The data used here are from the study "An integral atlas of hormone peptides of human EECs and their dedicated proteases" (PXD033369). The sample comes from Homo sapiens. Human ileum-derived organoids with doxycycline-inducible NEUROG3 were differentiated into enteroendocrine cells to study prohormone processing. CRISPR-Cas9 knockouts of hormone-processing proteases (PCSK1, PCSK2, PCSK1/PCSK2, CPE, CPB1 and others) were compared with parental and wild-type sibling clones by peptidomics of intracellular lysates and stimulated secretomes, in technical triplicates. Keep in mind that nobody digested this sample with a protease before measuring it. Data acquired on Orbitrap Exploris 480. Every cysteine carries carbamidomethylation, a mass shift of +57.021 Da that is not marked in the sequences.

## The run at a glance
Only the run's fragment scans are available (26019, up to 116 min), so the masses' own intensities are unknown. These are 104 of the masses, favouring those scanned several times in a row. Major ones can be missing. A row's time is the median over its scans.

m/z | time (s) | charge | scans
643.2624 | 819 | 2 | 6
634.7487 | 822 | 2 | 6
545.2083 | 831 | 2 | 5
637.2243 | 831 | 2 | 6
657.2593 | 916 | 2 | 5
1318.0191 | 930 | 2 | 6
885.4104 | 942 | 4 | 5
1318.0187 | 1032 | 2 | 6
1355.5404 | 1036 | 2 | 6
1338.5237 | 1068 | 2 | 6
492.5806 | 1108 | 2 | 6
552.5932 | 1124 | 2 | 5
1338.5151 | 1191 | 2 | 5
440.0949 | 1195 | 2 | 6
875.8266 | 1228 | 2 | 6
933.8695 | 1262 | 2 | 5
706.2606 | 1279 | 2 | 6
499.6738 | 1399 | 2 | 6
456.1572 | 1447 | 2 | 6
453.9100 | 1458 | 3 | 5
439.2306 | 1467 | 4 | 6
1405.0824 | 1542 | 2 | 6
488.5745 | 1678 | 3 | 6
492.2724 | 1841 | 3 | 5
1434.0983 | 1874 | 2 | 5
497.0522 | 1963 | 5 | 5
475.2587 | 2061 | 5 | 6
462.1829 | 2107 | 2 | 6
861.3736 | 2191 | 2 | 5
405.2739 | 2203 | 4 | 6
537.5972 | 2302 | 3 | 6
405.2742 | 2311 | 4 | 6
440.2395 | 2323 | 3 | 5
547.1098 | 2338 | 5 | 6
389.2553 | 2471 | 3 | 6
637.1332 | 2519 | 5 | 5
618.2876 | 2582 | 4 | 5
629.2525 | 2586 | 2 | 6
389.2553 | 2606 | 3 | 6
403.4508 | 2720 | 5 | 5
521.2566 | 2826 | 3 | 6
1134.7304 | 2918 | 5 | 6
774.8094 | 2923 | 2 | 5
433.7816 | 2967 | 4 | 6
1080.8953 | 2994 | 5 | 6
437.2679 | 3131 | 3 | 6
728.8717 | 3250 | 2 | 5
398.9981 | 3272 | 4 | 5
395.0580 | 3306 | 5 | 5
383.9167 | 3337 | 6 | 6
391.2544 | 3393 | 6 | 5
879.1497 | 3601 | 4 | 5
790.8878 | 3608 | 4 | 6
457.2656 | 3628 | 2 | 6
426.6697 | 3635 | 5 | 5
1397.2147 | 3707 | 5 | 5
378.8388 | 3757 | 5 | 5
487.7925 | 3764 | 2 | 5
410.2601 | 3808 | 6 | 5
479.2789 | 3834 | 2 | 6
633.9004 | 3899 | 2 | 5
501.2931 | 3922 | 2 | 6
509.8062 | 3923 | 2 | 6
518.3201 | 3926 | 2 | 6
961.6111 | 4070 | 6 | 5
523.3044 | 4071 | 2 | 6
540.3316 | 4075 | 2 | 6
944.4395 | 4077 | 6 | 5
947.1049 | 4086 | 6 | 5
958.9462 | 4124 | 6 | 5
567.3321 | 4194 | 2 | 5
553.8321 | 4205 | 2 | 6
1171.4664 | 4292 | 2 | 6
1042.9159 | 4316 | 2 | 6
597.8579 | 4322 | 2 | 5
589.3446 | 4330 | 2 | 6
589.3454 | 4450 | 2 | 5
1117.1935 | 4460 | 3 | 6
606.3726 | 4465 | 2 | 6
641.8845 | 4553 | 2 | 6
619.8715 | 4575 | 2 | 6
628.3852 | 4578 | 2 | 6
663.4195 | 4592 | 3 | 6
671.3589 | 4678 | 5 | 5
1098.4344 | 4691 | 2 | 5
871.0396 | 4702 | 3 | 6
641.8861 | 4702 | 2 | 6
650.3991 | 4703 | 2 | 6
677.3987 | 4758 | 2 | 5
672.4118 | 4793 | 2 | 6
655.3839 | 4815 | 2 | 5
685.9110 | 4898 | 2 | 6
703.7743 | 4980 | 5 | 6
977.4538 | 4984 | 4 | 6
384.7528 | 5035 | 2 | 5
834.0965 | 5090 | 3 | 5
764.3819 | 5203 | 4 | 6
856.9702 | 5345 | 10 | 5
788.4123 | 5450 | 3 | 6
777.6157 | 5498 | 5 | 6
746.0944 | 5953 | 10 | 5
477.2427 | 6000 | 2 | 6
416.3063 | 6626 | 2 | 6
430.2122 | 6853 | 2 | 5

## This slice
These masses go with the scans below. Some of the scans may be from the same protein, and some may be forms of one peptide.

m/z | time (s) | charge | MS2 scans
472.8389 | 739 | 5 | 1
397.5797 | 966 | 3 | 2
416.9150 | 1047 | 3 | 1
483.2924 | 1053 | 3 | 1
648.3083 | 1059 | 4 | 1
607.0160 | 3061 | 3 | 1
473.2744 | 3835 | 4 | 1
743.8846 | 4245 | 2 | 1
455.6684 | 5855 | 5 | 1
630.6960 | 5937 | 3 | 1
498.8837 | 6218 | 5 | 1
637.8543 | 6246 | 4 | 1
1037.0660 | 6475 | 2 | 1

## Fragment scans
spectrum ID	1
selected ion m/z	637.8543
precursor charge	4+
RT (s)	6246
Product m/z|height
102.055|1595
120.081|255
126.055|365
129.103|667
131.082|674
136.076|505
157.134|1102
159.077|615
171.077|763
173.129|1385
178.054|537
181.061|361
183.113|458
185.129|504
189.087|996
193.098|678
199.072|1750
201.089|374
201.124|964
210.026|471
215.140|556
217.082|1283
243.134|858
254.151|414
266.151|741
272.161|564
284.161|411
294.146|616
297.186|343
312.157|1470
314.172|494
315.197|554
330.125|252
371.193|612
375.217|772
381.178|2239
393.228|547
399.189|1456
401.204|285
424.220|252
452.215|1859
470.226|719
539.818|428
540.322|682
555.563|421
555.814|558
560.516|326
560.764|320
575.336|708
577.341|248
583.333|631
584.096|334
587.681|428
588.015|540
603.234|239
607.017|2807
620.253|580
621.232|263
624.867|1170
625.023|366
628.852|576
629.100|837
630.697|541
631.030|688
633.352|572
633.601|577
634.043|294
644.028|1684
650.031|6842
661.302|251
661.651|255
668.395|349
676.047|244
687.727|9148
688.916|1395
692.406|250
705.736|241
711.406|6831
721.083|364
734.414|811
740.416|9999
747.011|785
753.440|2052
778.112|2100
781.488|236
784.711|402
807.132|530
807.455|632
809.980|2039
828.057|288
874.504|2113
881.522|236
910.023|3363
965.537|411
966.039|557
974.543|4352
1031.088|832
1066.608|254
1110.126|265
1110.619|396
First choice: ESLSAIEAELEKVAHQLQALRRG, almost certain, 99%
Ion assignments:
a1: 102.055
internal SA-28: 131.082
internal AI-28: 157.134
internal SA: 159.077
internal SL-28: 173.129
internal SL-18: 183.113
internal AI: 185.129
a2: 189.087
b2-18: 199.072
internal EA: 201.089
internal SL: 201.124
internal IE-28: 215.140
b2: 217.082
internal IE: 243.134
internal LSA-18: 254.151
internal LSA: 272.161
b3-18: 312.157
internal AIE: 314.172
b4-18: 399.189
internal SAIE: 401.204
b5-18: 470.226
y9^2: 539.818
y14^3: 540.322
y20^4: 555.563
y20^4 M+1: 555.814
y10^2: 575.336
y15^3: 583.333
y16^3: 607.017
y11^2: 624.867
precursor-18^4: 633.352
precursor-17^4: 633.601
y17^3: 650.031
y18^3: 687.727
y12^2: 688.916
y19^3: 711.406
y20^3: 740.416
y13^2: 753.440
y21^3: 778.112
y14^2: 809.980
y15^2: 874.504
y16^2: 910.023
y17-18^2: 965.537
y17-17^2: 966.039
y17^2: 974.543
y18^2: 1031.088
y19^2: 1066.608
y20^2: 1110.126
y20^2 M+1: 1110.619

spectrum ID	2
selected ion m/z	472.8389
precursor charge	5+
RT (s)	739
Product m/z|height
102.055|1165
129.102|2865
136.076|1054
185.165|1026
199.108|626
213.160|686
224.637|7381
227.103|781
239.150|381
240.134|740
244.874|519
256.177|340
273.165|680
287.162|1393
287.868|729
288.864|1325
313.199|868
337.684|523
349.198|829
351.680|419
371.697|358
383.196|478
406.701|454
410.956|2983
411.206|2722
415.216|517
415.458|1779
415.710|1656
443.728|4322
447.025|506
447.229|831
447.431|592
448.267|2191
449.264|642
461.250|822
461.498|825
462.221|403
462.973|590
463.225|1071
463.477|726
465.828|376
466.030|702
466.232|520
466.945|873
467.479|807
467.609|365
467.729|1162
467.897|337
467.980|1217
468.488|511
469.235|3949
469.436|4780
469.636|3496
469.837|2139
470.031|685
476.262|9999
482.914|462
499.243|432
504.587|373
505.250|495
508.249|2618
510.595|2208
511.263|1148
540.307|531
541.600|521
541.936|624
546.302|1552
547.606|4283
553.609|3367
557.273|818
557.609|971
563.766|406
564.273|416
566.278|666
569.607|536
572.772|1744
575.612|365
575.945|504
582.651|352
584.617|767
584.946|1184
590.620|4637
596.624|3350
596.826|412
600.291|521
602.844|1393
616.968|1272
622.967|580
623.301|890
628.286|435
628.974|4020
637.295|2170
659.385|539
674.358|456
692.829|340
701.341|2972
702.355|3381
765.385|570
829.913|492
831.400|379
First choice: VRGYPEEKKEEEGSANRRPE, almost certain, 99%
Ion assignments:
immonium E: 102.055
immonium Y: 136.076
y2-18: 227.103
b2-17: 239.150
b2: 256.177
b5^2: 287.162
b3: 313.199
b6^2: 351.680
y7-17^2: 406.701
y7^2: 415.216
y8^2: 443.728
a4: 448.267
y12^3: 467.897
precursor-18^5: 469.235
precursor-17^5: 469.436
precursor-17^5 M+1: 469.636
precursor-17^5 M+2: 469.837
b4: 476.262
y9-18^2: 499.243
y9^2: 508.249
y13^3: 510.595
y14^3: 553.609
y10-18^2: 563.766
y10^2: 572.772
y15^3: 596.624
y11-18^2: 628.286
y16^3: 628.974
y11^2: 637.295
y12-17^2: 692.829
y12^2: 701.341
b6: 702.355
y13^2: 765.385
y14^2: 829.913
b7: 831.400

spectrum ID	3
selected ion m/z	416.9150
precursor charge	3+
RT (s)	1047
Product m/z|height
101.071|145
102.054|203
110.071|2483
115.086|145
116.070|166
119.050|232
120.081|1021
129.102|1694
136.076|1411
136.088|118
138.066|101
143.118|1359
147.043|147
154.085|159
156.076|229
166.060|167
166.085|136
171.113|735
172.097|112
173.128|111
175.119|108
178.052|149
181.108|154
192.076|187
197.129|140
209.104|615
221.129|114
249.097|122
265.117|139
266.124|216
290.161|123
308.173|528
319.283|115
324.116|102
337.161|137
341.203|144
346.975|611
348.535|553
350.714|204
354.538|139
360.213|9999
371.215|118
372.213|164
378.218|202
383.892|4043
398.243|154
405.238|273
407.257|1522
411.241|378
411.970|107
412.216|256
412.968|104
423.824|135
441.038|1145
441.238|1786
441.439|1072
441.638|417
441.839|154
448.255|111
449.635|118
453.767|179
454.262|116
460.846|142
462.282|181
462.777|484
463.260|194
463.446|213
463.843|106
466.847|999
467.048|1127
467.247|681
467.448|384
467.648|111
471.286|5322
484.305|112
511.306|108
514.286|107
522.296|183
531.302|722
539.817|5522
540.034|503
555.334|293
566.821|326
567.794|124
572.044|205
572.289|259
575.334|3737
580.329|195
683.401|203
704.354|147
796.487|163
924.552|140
First choice: VAHQLQALRRG, almost certain, 99%
Ion assignments:
immonium Q: 101.071
immonium H: 110.071
a2: 143.118
b2: 171.113
internal AH-28: 181.108
internal AH: 209.104
internal HQ: 266.124
b3-18: 290.161
b3: 308.173
internal AHQ: 337.161
y6^2: 350.714
y9^3: 360.213
y3-17: 371.215
y10^3: 383.892
y7^2: 407.257
precursor-17^3: 411.241
y8-17^2: 462.777
y8^2: 471.286
y4-17: 484.305
b5-18: 531.302
y9^2: 539.817
y5-17: 555.334
y10-17^2: 566.821
y10^2: 575.334
y6-17: 683.401
y7-17: 796.487

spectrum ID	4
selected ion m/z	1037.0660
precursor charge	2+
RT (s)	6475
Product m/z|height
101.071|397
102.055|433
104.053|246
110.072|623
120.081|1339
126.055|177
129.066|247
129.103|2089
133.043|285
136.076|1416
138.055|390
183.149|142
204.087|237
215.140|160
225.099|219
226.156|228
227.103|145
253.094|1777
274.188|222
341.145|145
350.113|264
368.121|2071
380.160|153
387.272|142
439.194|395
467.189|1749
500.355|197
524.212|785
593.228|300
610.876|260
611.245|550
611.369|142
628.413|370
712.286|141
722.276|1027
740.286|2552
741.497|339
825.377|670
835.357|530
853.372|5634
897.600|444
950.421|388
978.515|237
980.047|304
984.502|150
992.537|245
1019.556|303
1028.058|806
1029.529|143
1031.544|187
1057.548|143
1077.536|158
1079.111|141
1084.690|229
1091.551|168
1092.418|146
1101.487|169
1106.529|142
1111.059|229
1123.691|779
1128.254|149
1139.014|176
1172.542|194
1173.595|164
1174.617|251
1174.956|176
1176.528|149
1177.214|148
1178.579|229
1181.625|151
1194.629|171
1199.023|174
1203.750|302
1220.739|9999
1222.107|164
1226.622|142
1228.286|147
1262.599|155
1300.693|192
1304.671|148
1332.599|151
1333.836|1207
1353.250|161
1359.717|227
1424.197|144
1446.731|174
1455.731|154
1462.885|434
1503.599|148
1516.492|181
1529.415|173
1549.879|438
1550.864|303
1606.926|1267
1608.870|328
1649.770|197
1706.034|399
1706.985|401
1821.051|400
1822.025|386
First choice: DHDVGSELPPEGVLGALLRV, highly likely, 90%
Ion assignments:
internal GA-28: 101.071
immonium E: 102.055
immonium H: 110.072
internal GA: 129.066
a2: 225.099
internal PE: 227.103
b2: 253.094
y2: 274.188
b3-18: 350.113
b3: 368.121
y3: 387.272
a4: 439.194
b4: 467.189
y4: 500.355
b5: 524.212
b6-18: 593.228
y12^2: 610.876
b6: 611.245
y6: 628.413
b7-18: 722.276
b7: 740.286
y7: 741.497
a8: 825.377
b8-18: 835.357
b8: 853.372
y9: 897.600
b9: 950.421
b19^2: 978.515
precursor-18^2: 1028.058
y11: 1123.691
b11: 1176.528
y12: 1220.739
b13: 1332.599
y13: 1333.836
y14: 1462.885
y15: 1549.879
y16: 1606.926

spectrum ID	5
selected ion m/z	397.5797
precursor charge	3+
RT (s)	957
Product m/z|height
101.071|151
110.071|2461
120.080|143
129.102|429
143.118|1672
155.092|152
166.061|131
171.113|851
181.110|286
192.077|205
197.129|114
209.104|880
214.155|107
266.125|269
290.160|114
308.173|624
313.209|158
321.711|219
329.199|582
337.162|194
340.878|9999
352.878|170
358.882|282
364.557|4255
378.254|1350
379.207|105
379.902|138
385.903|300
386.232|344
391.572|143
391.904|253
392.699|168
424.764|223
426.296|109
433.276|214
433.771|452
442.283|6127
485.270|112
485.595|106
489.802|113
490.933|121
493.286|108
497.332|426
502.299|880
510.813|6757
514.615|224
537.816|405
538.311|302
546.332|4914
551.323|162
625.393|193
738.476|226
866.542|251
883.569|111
Relative to scan 3, this peptide measures about 58.01 Da lighter. Shared peaks include that scan's b2 and b3. Moved by the same mass, divided by the ion's charge: that scan's y6^2 to 321.711 (y5^2 here), y7^2 to 378.254 (y6^2 here), y8^2 to 442.283 (y7^2 here), y9^2 to 510.813 (y8^2 here), y9^3 to 340.878 (y8^3 here).
First choice: VAHQLQALRR-[Amidated], almost certain, 99%
Ion assignments:
immonium Q: 101.071
immonium H: 110.071
a2: 143.118
b2: 171.113
internal AH-28: 181.110
internal AH: 209.104
internal HQ: 266.125
b3-18: 290.160
b3: 308.173
y2-17: 313.209
y5^2: 321.711
internal AHQ: 337.162
y8^3: 340.878
y9^3: 364.557
y6^2: 378.254
internal HQL: 379.207
precursor-18^3: 391.572
precursor-17^3: 391.904
y3-17: 426.296
y7-17^2: 433.771
y7^2: 442.283
y4-17: 497.332
y8-17^2: 502.299
y8^2: 510.813
y9-17^2: 537.816
y9^2: 546.332
y5-17: 625.393
y6-17: 738.476

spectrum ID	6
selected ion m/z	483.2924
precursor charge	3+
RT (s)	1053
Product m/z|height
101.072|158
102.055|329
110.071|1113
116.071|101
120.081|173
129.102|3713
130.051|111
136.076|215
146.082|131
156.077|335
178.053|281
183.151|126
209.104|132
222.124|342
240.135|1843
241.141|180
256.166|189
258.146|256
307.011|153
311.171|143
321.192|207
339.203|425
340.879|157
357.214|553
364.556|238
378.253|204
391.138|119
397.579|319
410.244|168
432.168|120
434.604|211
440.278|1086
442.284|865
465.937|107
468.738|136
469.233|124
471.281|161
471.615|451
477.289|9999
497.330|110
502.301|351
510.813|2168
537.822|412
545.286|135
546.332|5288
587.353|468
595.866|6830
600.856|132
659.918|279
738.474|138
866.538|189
Relative to scan 5, the neutral mass is about 257.14 Da heavier. The peaks in common include that scan's y6^2, y7^2, y8^2, y9^2 and y9^3.
First choice: EKVAHQLQALRR-[Amidated], almost certain, 99%
Ion assignments:
immonium Q: 101.072
a1: 102.055
immonium H: 110.071
internal AH: 209.104
b2-18: 240.135
b2: 258.146
b3-18: 339.203
b3: 357.214
y9^3: 364.556
y6^2: 378.253
y10^3: 397.579
b4-18: 410.244
y11^3: 440.278
y7^2: 442.284
precursor-18^3: 477.289
y4-17: 497.330
y8-17^2: 502.301
y8^2: 510.813
y9-17^2: 537.822
y9^2: 546.332
y10-17^2: 587.353
y10^2: 595.866
y11^2: 659.918
y6-17: 738.474
y7-17: 866.538

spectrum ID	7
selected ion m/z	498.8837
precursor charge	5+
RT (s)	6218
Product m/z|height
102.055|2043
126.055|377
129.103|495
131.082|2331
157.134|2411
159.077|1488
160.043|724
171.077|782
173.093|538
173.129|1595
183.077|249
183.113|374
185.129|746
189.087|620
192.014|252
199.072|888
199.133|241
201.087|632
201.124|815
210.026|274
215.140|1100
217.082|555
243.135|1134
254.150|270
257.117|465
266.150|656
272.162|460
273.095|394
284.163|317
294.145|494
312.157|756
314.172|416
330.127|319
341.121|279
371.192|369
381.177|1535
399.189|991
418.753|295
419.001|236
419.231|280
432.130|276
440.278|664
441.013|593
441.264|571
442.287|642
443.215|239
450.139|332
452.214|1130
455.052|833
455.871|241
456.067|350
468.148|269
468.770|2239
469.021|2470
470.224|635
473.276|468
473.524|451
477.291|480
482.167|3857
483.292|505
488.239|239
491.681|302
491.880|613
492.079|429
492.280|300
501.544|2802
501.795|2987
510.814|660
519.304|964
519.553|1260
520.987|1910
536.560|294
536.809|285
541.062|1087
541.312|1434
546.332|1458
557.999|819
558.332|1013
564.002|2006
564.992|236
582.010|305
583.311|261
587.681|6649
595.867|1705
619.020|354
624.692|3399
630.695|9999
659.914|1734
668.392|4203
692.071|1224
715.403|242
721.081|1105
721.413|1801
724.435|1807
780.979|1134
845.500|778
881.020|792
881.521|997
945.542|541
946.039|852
Compared with scan 6, the neutral mass is about 1042.53 Da heavier. The peaks in common include scan 6's y7^2, y8^2, y9^2, y10^2, y11^2 and y11^3.
First choice: ESLSAIEAELEKVAHQLQALRR-[Amidated], almost certain, 99%
Ion assignments:
a1: 102.055
internal SA-28: 131.082
internal AI-28: 157.134
internal SA: 159.077
internal EA-28: 173.093
internal SL-28: 173.129
internal EA-18: 183.077
internal SL-18: 183.113
internal AI: 185.129
a2: 189.087
b2-18: 199.072
internal EA: 201.087
internal SL: 201.124
internal IE-28: 215.140
b2: 217.082
internal IE: 243.135
internal LSA-18: 254.150
internal LSA: 272.162
b3-18: 312.157
internal AIE: 314.172
b4-18: 399.189
y11^3: 440.278
y7^2: 442.287
internal IEAE: 443.215
b5-18: 470.224
y12^3: 483.292
b5: 488.239
y8^2: 510.814
y13^3: 520.987
y9^2: 546.332
y14^3: 564.002
b6-18: 583.311
y15^3: 587.681
y10^2: 595.867
y16^3: 630.695
y11^2: 659.914
y17^3: 668.392
y18^3: 692.071
y19^3: 721.081
y19^3 M+1: 721.413
y12^2: 724.435
y13^2: 780.979
y14^2: 845.500
y15^2: 881.020
y15^2 M+1: 881.521
y16^2: 945.542
y16^2 M+1: 946.039

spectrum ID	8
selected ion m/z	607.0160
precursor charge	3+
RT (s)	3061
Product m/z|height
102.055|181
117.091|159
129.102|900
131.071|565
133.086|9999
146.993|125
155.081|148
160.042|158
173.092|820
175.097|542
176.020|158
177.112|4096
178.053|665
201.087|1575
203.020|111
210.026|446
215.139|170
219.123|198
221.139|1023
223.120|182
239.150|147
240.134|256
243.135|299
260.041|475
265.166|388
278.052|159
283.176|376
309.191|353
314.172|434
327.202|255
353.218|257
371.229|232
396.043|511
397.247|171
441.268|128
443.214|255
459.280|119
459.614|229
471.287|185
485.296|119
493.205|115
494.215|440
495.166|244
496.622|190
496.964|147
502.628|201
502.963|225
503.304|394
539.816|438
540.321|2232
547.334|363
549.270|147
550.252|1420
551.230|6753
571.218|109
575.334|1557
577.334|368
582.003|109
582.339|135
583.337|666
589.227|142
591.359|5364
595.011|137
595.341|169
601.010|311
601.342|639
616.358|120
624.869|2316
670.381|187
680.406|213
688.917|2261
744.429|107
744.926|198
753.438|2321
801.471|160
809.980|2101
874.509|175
Relative to scan 3, this peptide measures about 570.30 Da heavier. Recurring here: that scan's y8^2, y9^2 and y10^2.
First choice: AELEKVAHQLQALRRG, almost certain, 99%
Ion assignments:
immonium E: 102.055
a2: 173.092
b2: 201.087
b3: 314.172
internal LEK-18: 353.218
internal LEK: 371.229
b4: 443.214
y8^2: 471.287
y13^3: 502.628
y13^3 M+1: 502.963
y9^2: 539.816
y14^3: 540.321
y10^2: 575.334
y15^3: 583.337
precursor-18^3: 601.010
precursor-17^3: 601.342
y11-17^2: 616.358
y11^2: 624.869
b6: 670.381
y12-17^2: 680.406
y12^2: 688.917
y13-18^2: 744.429
y13-17^2: 744.926
y13^2: 753.438
y14-17^2: 801.471
y14^2: 809.980
y15^2: 874.509

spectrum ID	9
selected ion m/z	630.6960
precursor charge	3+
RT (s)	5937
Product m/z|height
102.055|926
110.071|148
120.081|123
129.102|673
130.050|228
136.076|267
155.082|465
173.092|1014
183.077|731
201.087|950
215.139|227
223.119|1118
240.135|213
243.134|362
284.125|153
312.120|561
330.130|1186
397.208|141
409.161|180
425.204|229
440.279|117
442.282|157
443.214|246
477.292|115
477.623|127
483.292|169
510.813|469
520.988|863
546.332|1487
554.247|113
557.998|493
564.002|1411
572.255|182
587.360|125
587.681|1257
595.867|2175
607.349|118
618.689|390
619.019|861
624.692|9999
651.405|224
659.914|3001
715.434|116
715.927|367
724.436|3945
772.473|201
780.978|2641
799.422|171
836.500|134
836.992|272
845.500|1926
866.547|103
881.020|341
Against scan 6, the neutral mass is about 442.21 Da heavier. Recurring here: that scan's y7^2, y8^2, y9^2, y10^2 and y11^2. Moved by the same mass, divided by the ion's charge: scan 6's b3 to 799.422 (b7 here), y11^3 to 587.681 (y15^3 here).
First choice: EAELEKVAHQLQALRR-[Amidated], almost certain, 99%
Ion assignments:
a1: 102.055
immonium H: 110.071
a2: 173.092
b2-18: 183.077
b2: 201.087
internal EL-28: 215.139
internal EL: 243.134
b3-18: 312.120
b3: 330.130
b4-18: 425.204
y7^2: 442.282
b4: 443.214
y8^2: 510.813
y13^3: 520.988
y9^2: 546.332
b5-18: 554.247
y14^3: 564.002
b5: 572.255
y15^3: 587.681
y10^2: 595.867
precursor-18^3: 624.692
y11-17^2: 651.405
y11^2: 659.914
y12-18^2: 715.434
y12-17^2: 715.927
y12^2: 724.436
y13^2: 780.978
b7: 799.422
y14-18^2: 836.500
y14-17^2: 836.992
y14^2: 845.500
y15^2: 881.020

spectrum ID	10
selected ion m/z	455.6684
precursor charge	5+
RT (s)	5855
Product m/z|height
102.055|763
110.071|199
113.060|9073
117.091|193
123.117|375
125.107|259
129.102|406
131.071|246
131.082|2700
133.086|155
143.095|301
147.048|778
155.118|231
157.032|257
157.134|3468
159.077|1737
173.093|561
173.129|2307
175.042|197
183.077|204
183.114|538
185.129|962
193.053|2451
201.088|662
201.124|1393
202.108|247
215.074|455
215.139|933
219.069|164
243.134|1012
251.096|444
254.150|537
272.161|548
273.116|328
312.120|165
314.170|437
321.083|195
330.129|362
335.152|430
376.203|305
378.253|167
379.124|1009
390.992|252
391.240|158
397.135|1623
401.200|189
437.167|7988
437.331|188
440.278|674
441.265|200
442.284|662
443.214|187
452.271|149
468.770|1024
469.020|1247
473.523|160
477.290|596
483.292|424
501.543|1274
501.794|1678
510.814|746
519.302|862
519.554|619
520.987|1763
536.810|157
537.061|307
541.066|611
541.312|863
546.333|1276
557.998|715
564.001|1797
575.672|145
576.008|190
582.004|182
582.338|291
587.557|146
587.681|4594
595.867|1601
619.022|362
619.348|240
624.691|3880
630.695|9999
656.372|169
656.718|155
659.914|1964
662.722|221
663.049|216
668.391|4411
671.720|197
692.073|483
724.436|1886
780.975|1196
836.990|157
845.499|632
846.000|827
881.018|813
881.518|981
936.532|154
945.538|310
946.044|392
Compared with scan 7, the neutral mass is about 216.08 Da lighter. The peaks in common include that scan's y14^2, y14^3, y15^2, y15^3, y16^2, y16^3, y17^3 and y18^3. Moved by the same mass: that scan's b5 to 272.161 (b3 here).
First choice: LSAIEAELEKVAHQLQALRR-[Amidated], almost certain, 99%
Ion assignments:
immonium E: 102.055
immonium H: 110.071
internal SA-28: 131.082
internal AI-28: 157.134
internal SA: 159.077
internal EA-28: 173.093
a2: 173.129
internal EA-18: 183.077
b2-18: 183.114
internal AI: 185.129
internal EA: 201.088
b2: 201.124
internal IE-28: 215.139
internal IE: 243.134
b3-18: 254.150
b3: 272.161
internal EAE-18: 312.120
internal AIE: 314.170
internal EAE: 330.129
y6^2: 378.253
y11^3: 440.278
y7^2: 442.284
internal IEAE: 443.214
y12^3: 483.292
y8^2: 510.814
y13^3: 520.987
y9^2: 546.333
y14^3: 564.001
y15^3: 587.681
y10^2: 595.867
y16^3: 630.695
y11^2: 659.914
y17^3: 668.391
y18^3: 692.073
y12^2: 724.436
y13^2: 780.975
y14-17^2: 836.990
y14^2: 845.499
y14^2 M+1: 846.000
y15^2: 881.018
y15^2 M+1: 881.518
y16-18^2: 936.532
y16^2: 945.538
y16^2 M+1: 946.044

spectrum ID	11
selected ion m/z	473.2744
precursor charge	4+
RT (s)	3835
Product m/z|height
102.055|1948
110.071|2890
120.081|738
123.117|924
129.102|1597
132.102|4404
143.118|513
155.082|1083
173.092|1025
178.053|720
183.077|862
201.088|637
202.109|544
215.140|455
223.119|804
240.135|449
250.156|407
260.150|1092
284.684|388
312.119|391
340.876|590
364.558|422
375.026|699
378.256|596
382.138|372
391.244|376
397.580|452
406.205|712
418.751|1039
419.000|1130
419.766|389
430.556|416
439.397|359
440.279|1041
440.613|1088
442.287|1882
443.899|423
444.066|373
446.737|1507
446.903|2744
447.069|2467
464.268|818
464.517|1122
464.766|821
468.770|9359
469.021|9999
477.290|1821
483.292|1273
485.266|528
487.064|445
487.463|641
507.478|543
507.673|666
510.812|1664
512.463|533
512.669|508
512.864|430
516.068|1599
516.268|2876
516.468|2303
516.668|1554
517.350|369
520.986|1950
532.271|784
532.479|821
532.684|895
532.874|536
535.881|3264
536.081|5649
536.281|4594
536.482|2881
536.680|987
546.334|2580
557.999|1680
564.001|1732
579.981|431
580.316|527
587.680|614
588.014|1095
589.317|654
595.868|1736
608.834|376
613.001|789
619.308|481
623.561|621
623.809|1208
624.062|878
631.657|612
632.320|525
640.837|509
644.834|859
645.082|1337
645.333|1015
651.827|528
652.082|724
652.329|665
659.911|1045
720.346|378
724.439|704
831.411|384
The same neutral mass as scan 9, at another charge, but 35 min earlier. Shared peaks include that scan's y8^2, y9^2, y10^2, y11^2, y12^2, y13^3, y14^3 and y15^3.
First choice: EAELEKVAHQLQALRR-[Amidated], almost certain, 99%
Ion assignments:
a1: 102.055
immonium H: 110.071
a2: 173.092
b2-18: 183.077
b2: 201.088
b3-18: 312.119
y8^3: 340.876
y9^3: 364.558
y6^2: 378.256
y10^3: 397.580
y11^3: 440.279
y11^3 M+1: 440.613
y7^2: 442.287
precursor-18^4: 468.770
precursor-17^4: 469.021
y12^3: 483.292
y8^2: 510.812
y13^3: 520.986
y9^2: 546.334
y14^3: 564.001
y15^3: 587.680
y15^3 M+1: 588.014
y10^2: 595.868
y11^2: 659.911
y12^2: 724.439

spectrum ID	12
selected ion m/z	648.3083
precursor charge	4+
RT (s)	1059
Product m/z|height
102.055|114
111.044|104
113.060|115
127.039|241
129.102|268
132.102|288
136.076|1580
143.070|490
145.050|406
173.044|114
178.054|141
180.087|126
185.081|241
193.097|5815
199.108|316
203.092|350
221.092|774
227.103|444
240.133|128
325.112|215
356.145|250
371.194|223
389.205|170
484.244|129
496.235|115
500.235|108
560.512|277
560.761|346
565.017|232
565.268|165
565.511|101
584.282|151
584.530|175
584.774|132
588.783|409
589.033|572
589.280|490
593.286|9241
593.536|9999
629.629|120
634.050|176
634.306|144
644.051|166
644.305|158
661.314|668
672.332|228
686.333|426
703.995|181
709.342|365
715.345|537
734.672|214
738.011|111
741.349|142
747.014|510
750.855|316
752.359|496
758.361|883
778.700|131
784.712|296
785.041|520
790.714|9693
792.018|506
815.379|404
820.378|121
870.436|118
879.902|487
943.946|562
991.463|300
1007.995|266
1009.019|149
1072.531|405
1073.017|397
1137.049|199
First choice: GYPEEKKEEEGSANRRPEDQEL, almost certain, 99%
Ion assignments:
immonium E: 102.055
y1: 132.102
immonium Y: 136.076
a2: 193.097
internal PE-28: 199.108
b2: 221.092
internal PE: 227.103
internal PEE: 356.145
y3-18: 371.194
y3: 389.205
internal PEEK: 484.244
y20^4: 593.286
y20^4 M+1: 593.536
y16^3: 629.629
y21^4: 634.050
y21^4 M+1: 634.306
precursor-17^4: 644.051
precursor-17^4 M+1: 644.305
y17^3: 672.332
y12^2: 686.333
y18^3: 715.345
b19^3: 734.672
y13^2: 750.855
y19^3: 758.361
y20^3: 790.714
y14^2: 815.379
b21^3: 820.378
y15^2: 879.902
y16^2: 943.946
y17^2: 1007.995
y18^2: 1072.531
y19^2: 1137.049

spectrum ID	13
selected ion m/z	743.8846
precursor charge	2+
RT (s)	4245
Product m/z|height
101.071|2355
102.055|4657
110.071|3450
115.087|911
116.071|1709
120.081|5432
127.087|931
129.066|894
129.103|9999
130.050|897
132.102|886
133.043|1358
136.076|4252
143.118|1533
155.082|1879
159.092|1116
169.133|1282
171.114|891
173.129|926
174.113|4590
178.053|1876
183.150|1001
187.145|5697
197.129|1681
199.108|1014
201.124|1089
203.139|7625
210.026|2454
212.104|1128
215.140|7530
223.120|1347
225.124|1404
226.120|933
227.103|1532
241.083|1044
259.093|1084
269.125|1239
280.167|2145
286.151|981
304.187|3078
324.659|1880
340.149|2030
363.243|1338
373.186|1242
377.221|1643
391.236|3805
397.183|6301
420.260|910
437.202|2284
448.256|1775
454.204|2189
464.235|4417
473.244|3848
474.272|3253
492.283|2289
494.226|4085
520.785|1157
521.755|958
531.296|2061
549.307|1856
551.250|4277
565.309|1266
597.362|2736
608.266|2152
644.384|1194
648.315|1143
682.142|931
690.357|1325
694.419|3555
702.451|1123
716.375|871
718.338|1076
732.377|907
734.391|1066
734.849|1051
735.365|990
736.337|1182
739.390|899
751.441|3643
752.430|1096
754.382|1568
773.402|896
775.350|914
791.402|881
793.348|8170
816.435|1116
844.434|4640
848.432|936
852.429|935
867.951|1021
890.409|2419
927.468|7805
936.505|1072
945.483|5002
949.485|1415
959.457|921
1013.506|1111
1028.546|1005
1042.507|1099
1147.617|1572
First choice: [Gln->pyro-Glu]-QLDPGGGQGPPPVTLA, almost certain, 99%
Ion assignments:
immonium Q: 101.071
a2: 197.129
y2: 203.139
internal PGG: 212.104
b2: 225.124
internal PGGG: 269.125
y3: 304.187
b3: 340.149
internal PPPV: 391.236
internal PGGGQ: 397.183
b4: 437.202
internal PGGGQG: 454.204
internal PPPVT: 492.283
b5: 494.226
b6: 551.250
y6: 597.362
b7: 608.266
y7: 694.419
precursor-17^2: 735.365
b8: 736.337
y8: 751.441
b9-18: 775.350
b9: 793.348
b10: 890.409
y10: 936.505
y13: 1147.617

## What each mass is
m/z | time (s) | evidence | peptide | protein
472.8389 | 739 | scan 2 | VRGYPEEKKEEEGSANRRPE | CHGA
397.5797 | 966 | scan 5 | VAHQLQALRR-[Amidated] | CHGA
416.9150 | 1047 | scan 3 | VAHQLQALRRG | CHGA
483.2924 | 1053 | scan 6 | EKVAHQLQALRR-[Amidated] | CHGA
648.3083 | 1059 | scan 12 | GYPEEKKEEEGSANRRPEDQEL | CHGA
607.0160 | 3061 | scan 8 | AELEKVAHQLQALRRG | CHGA
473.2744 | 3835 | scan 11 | EAELEKVAHQLQALRR-[Amidated] | CHGA
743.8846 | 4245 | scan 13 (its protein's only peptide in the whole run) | [Gln->pyro-Glu]-QLDPGGGQGPPPVTLA | ITGA3 (rests on one peptide)
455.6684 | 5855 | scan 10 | LSAIEAELEKVAHQLQALRR-[Amidated] | CHGA
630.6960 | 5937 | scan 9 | EAELEKVAHQLQALRR-[Amidated] | CHGA
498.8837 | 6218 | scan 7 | ESLSAIEAELEKVAHQLQALRR-[Amidated] | CHGA
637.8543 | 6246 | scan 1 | ESLSAIEAELEKVAHQLQALRRG | CHGA
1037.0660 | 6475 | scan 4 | DHDVGSELPPEGVLGALLRV | PCSK1N

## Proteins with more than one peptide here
- Scans 1, 2, 3, 5, 6, 7, 8, 9, 10, 11 and 12: 10 peptides of Chromogranin-A (CHGA, P10645). These scans cover residues 411-457 of its 457 residues.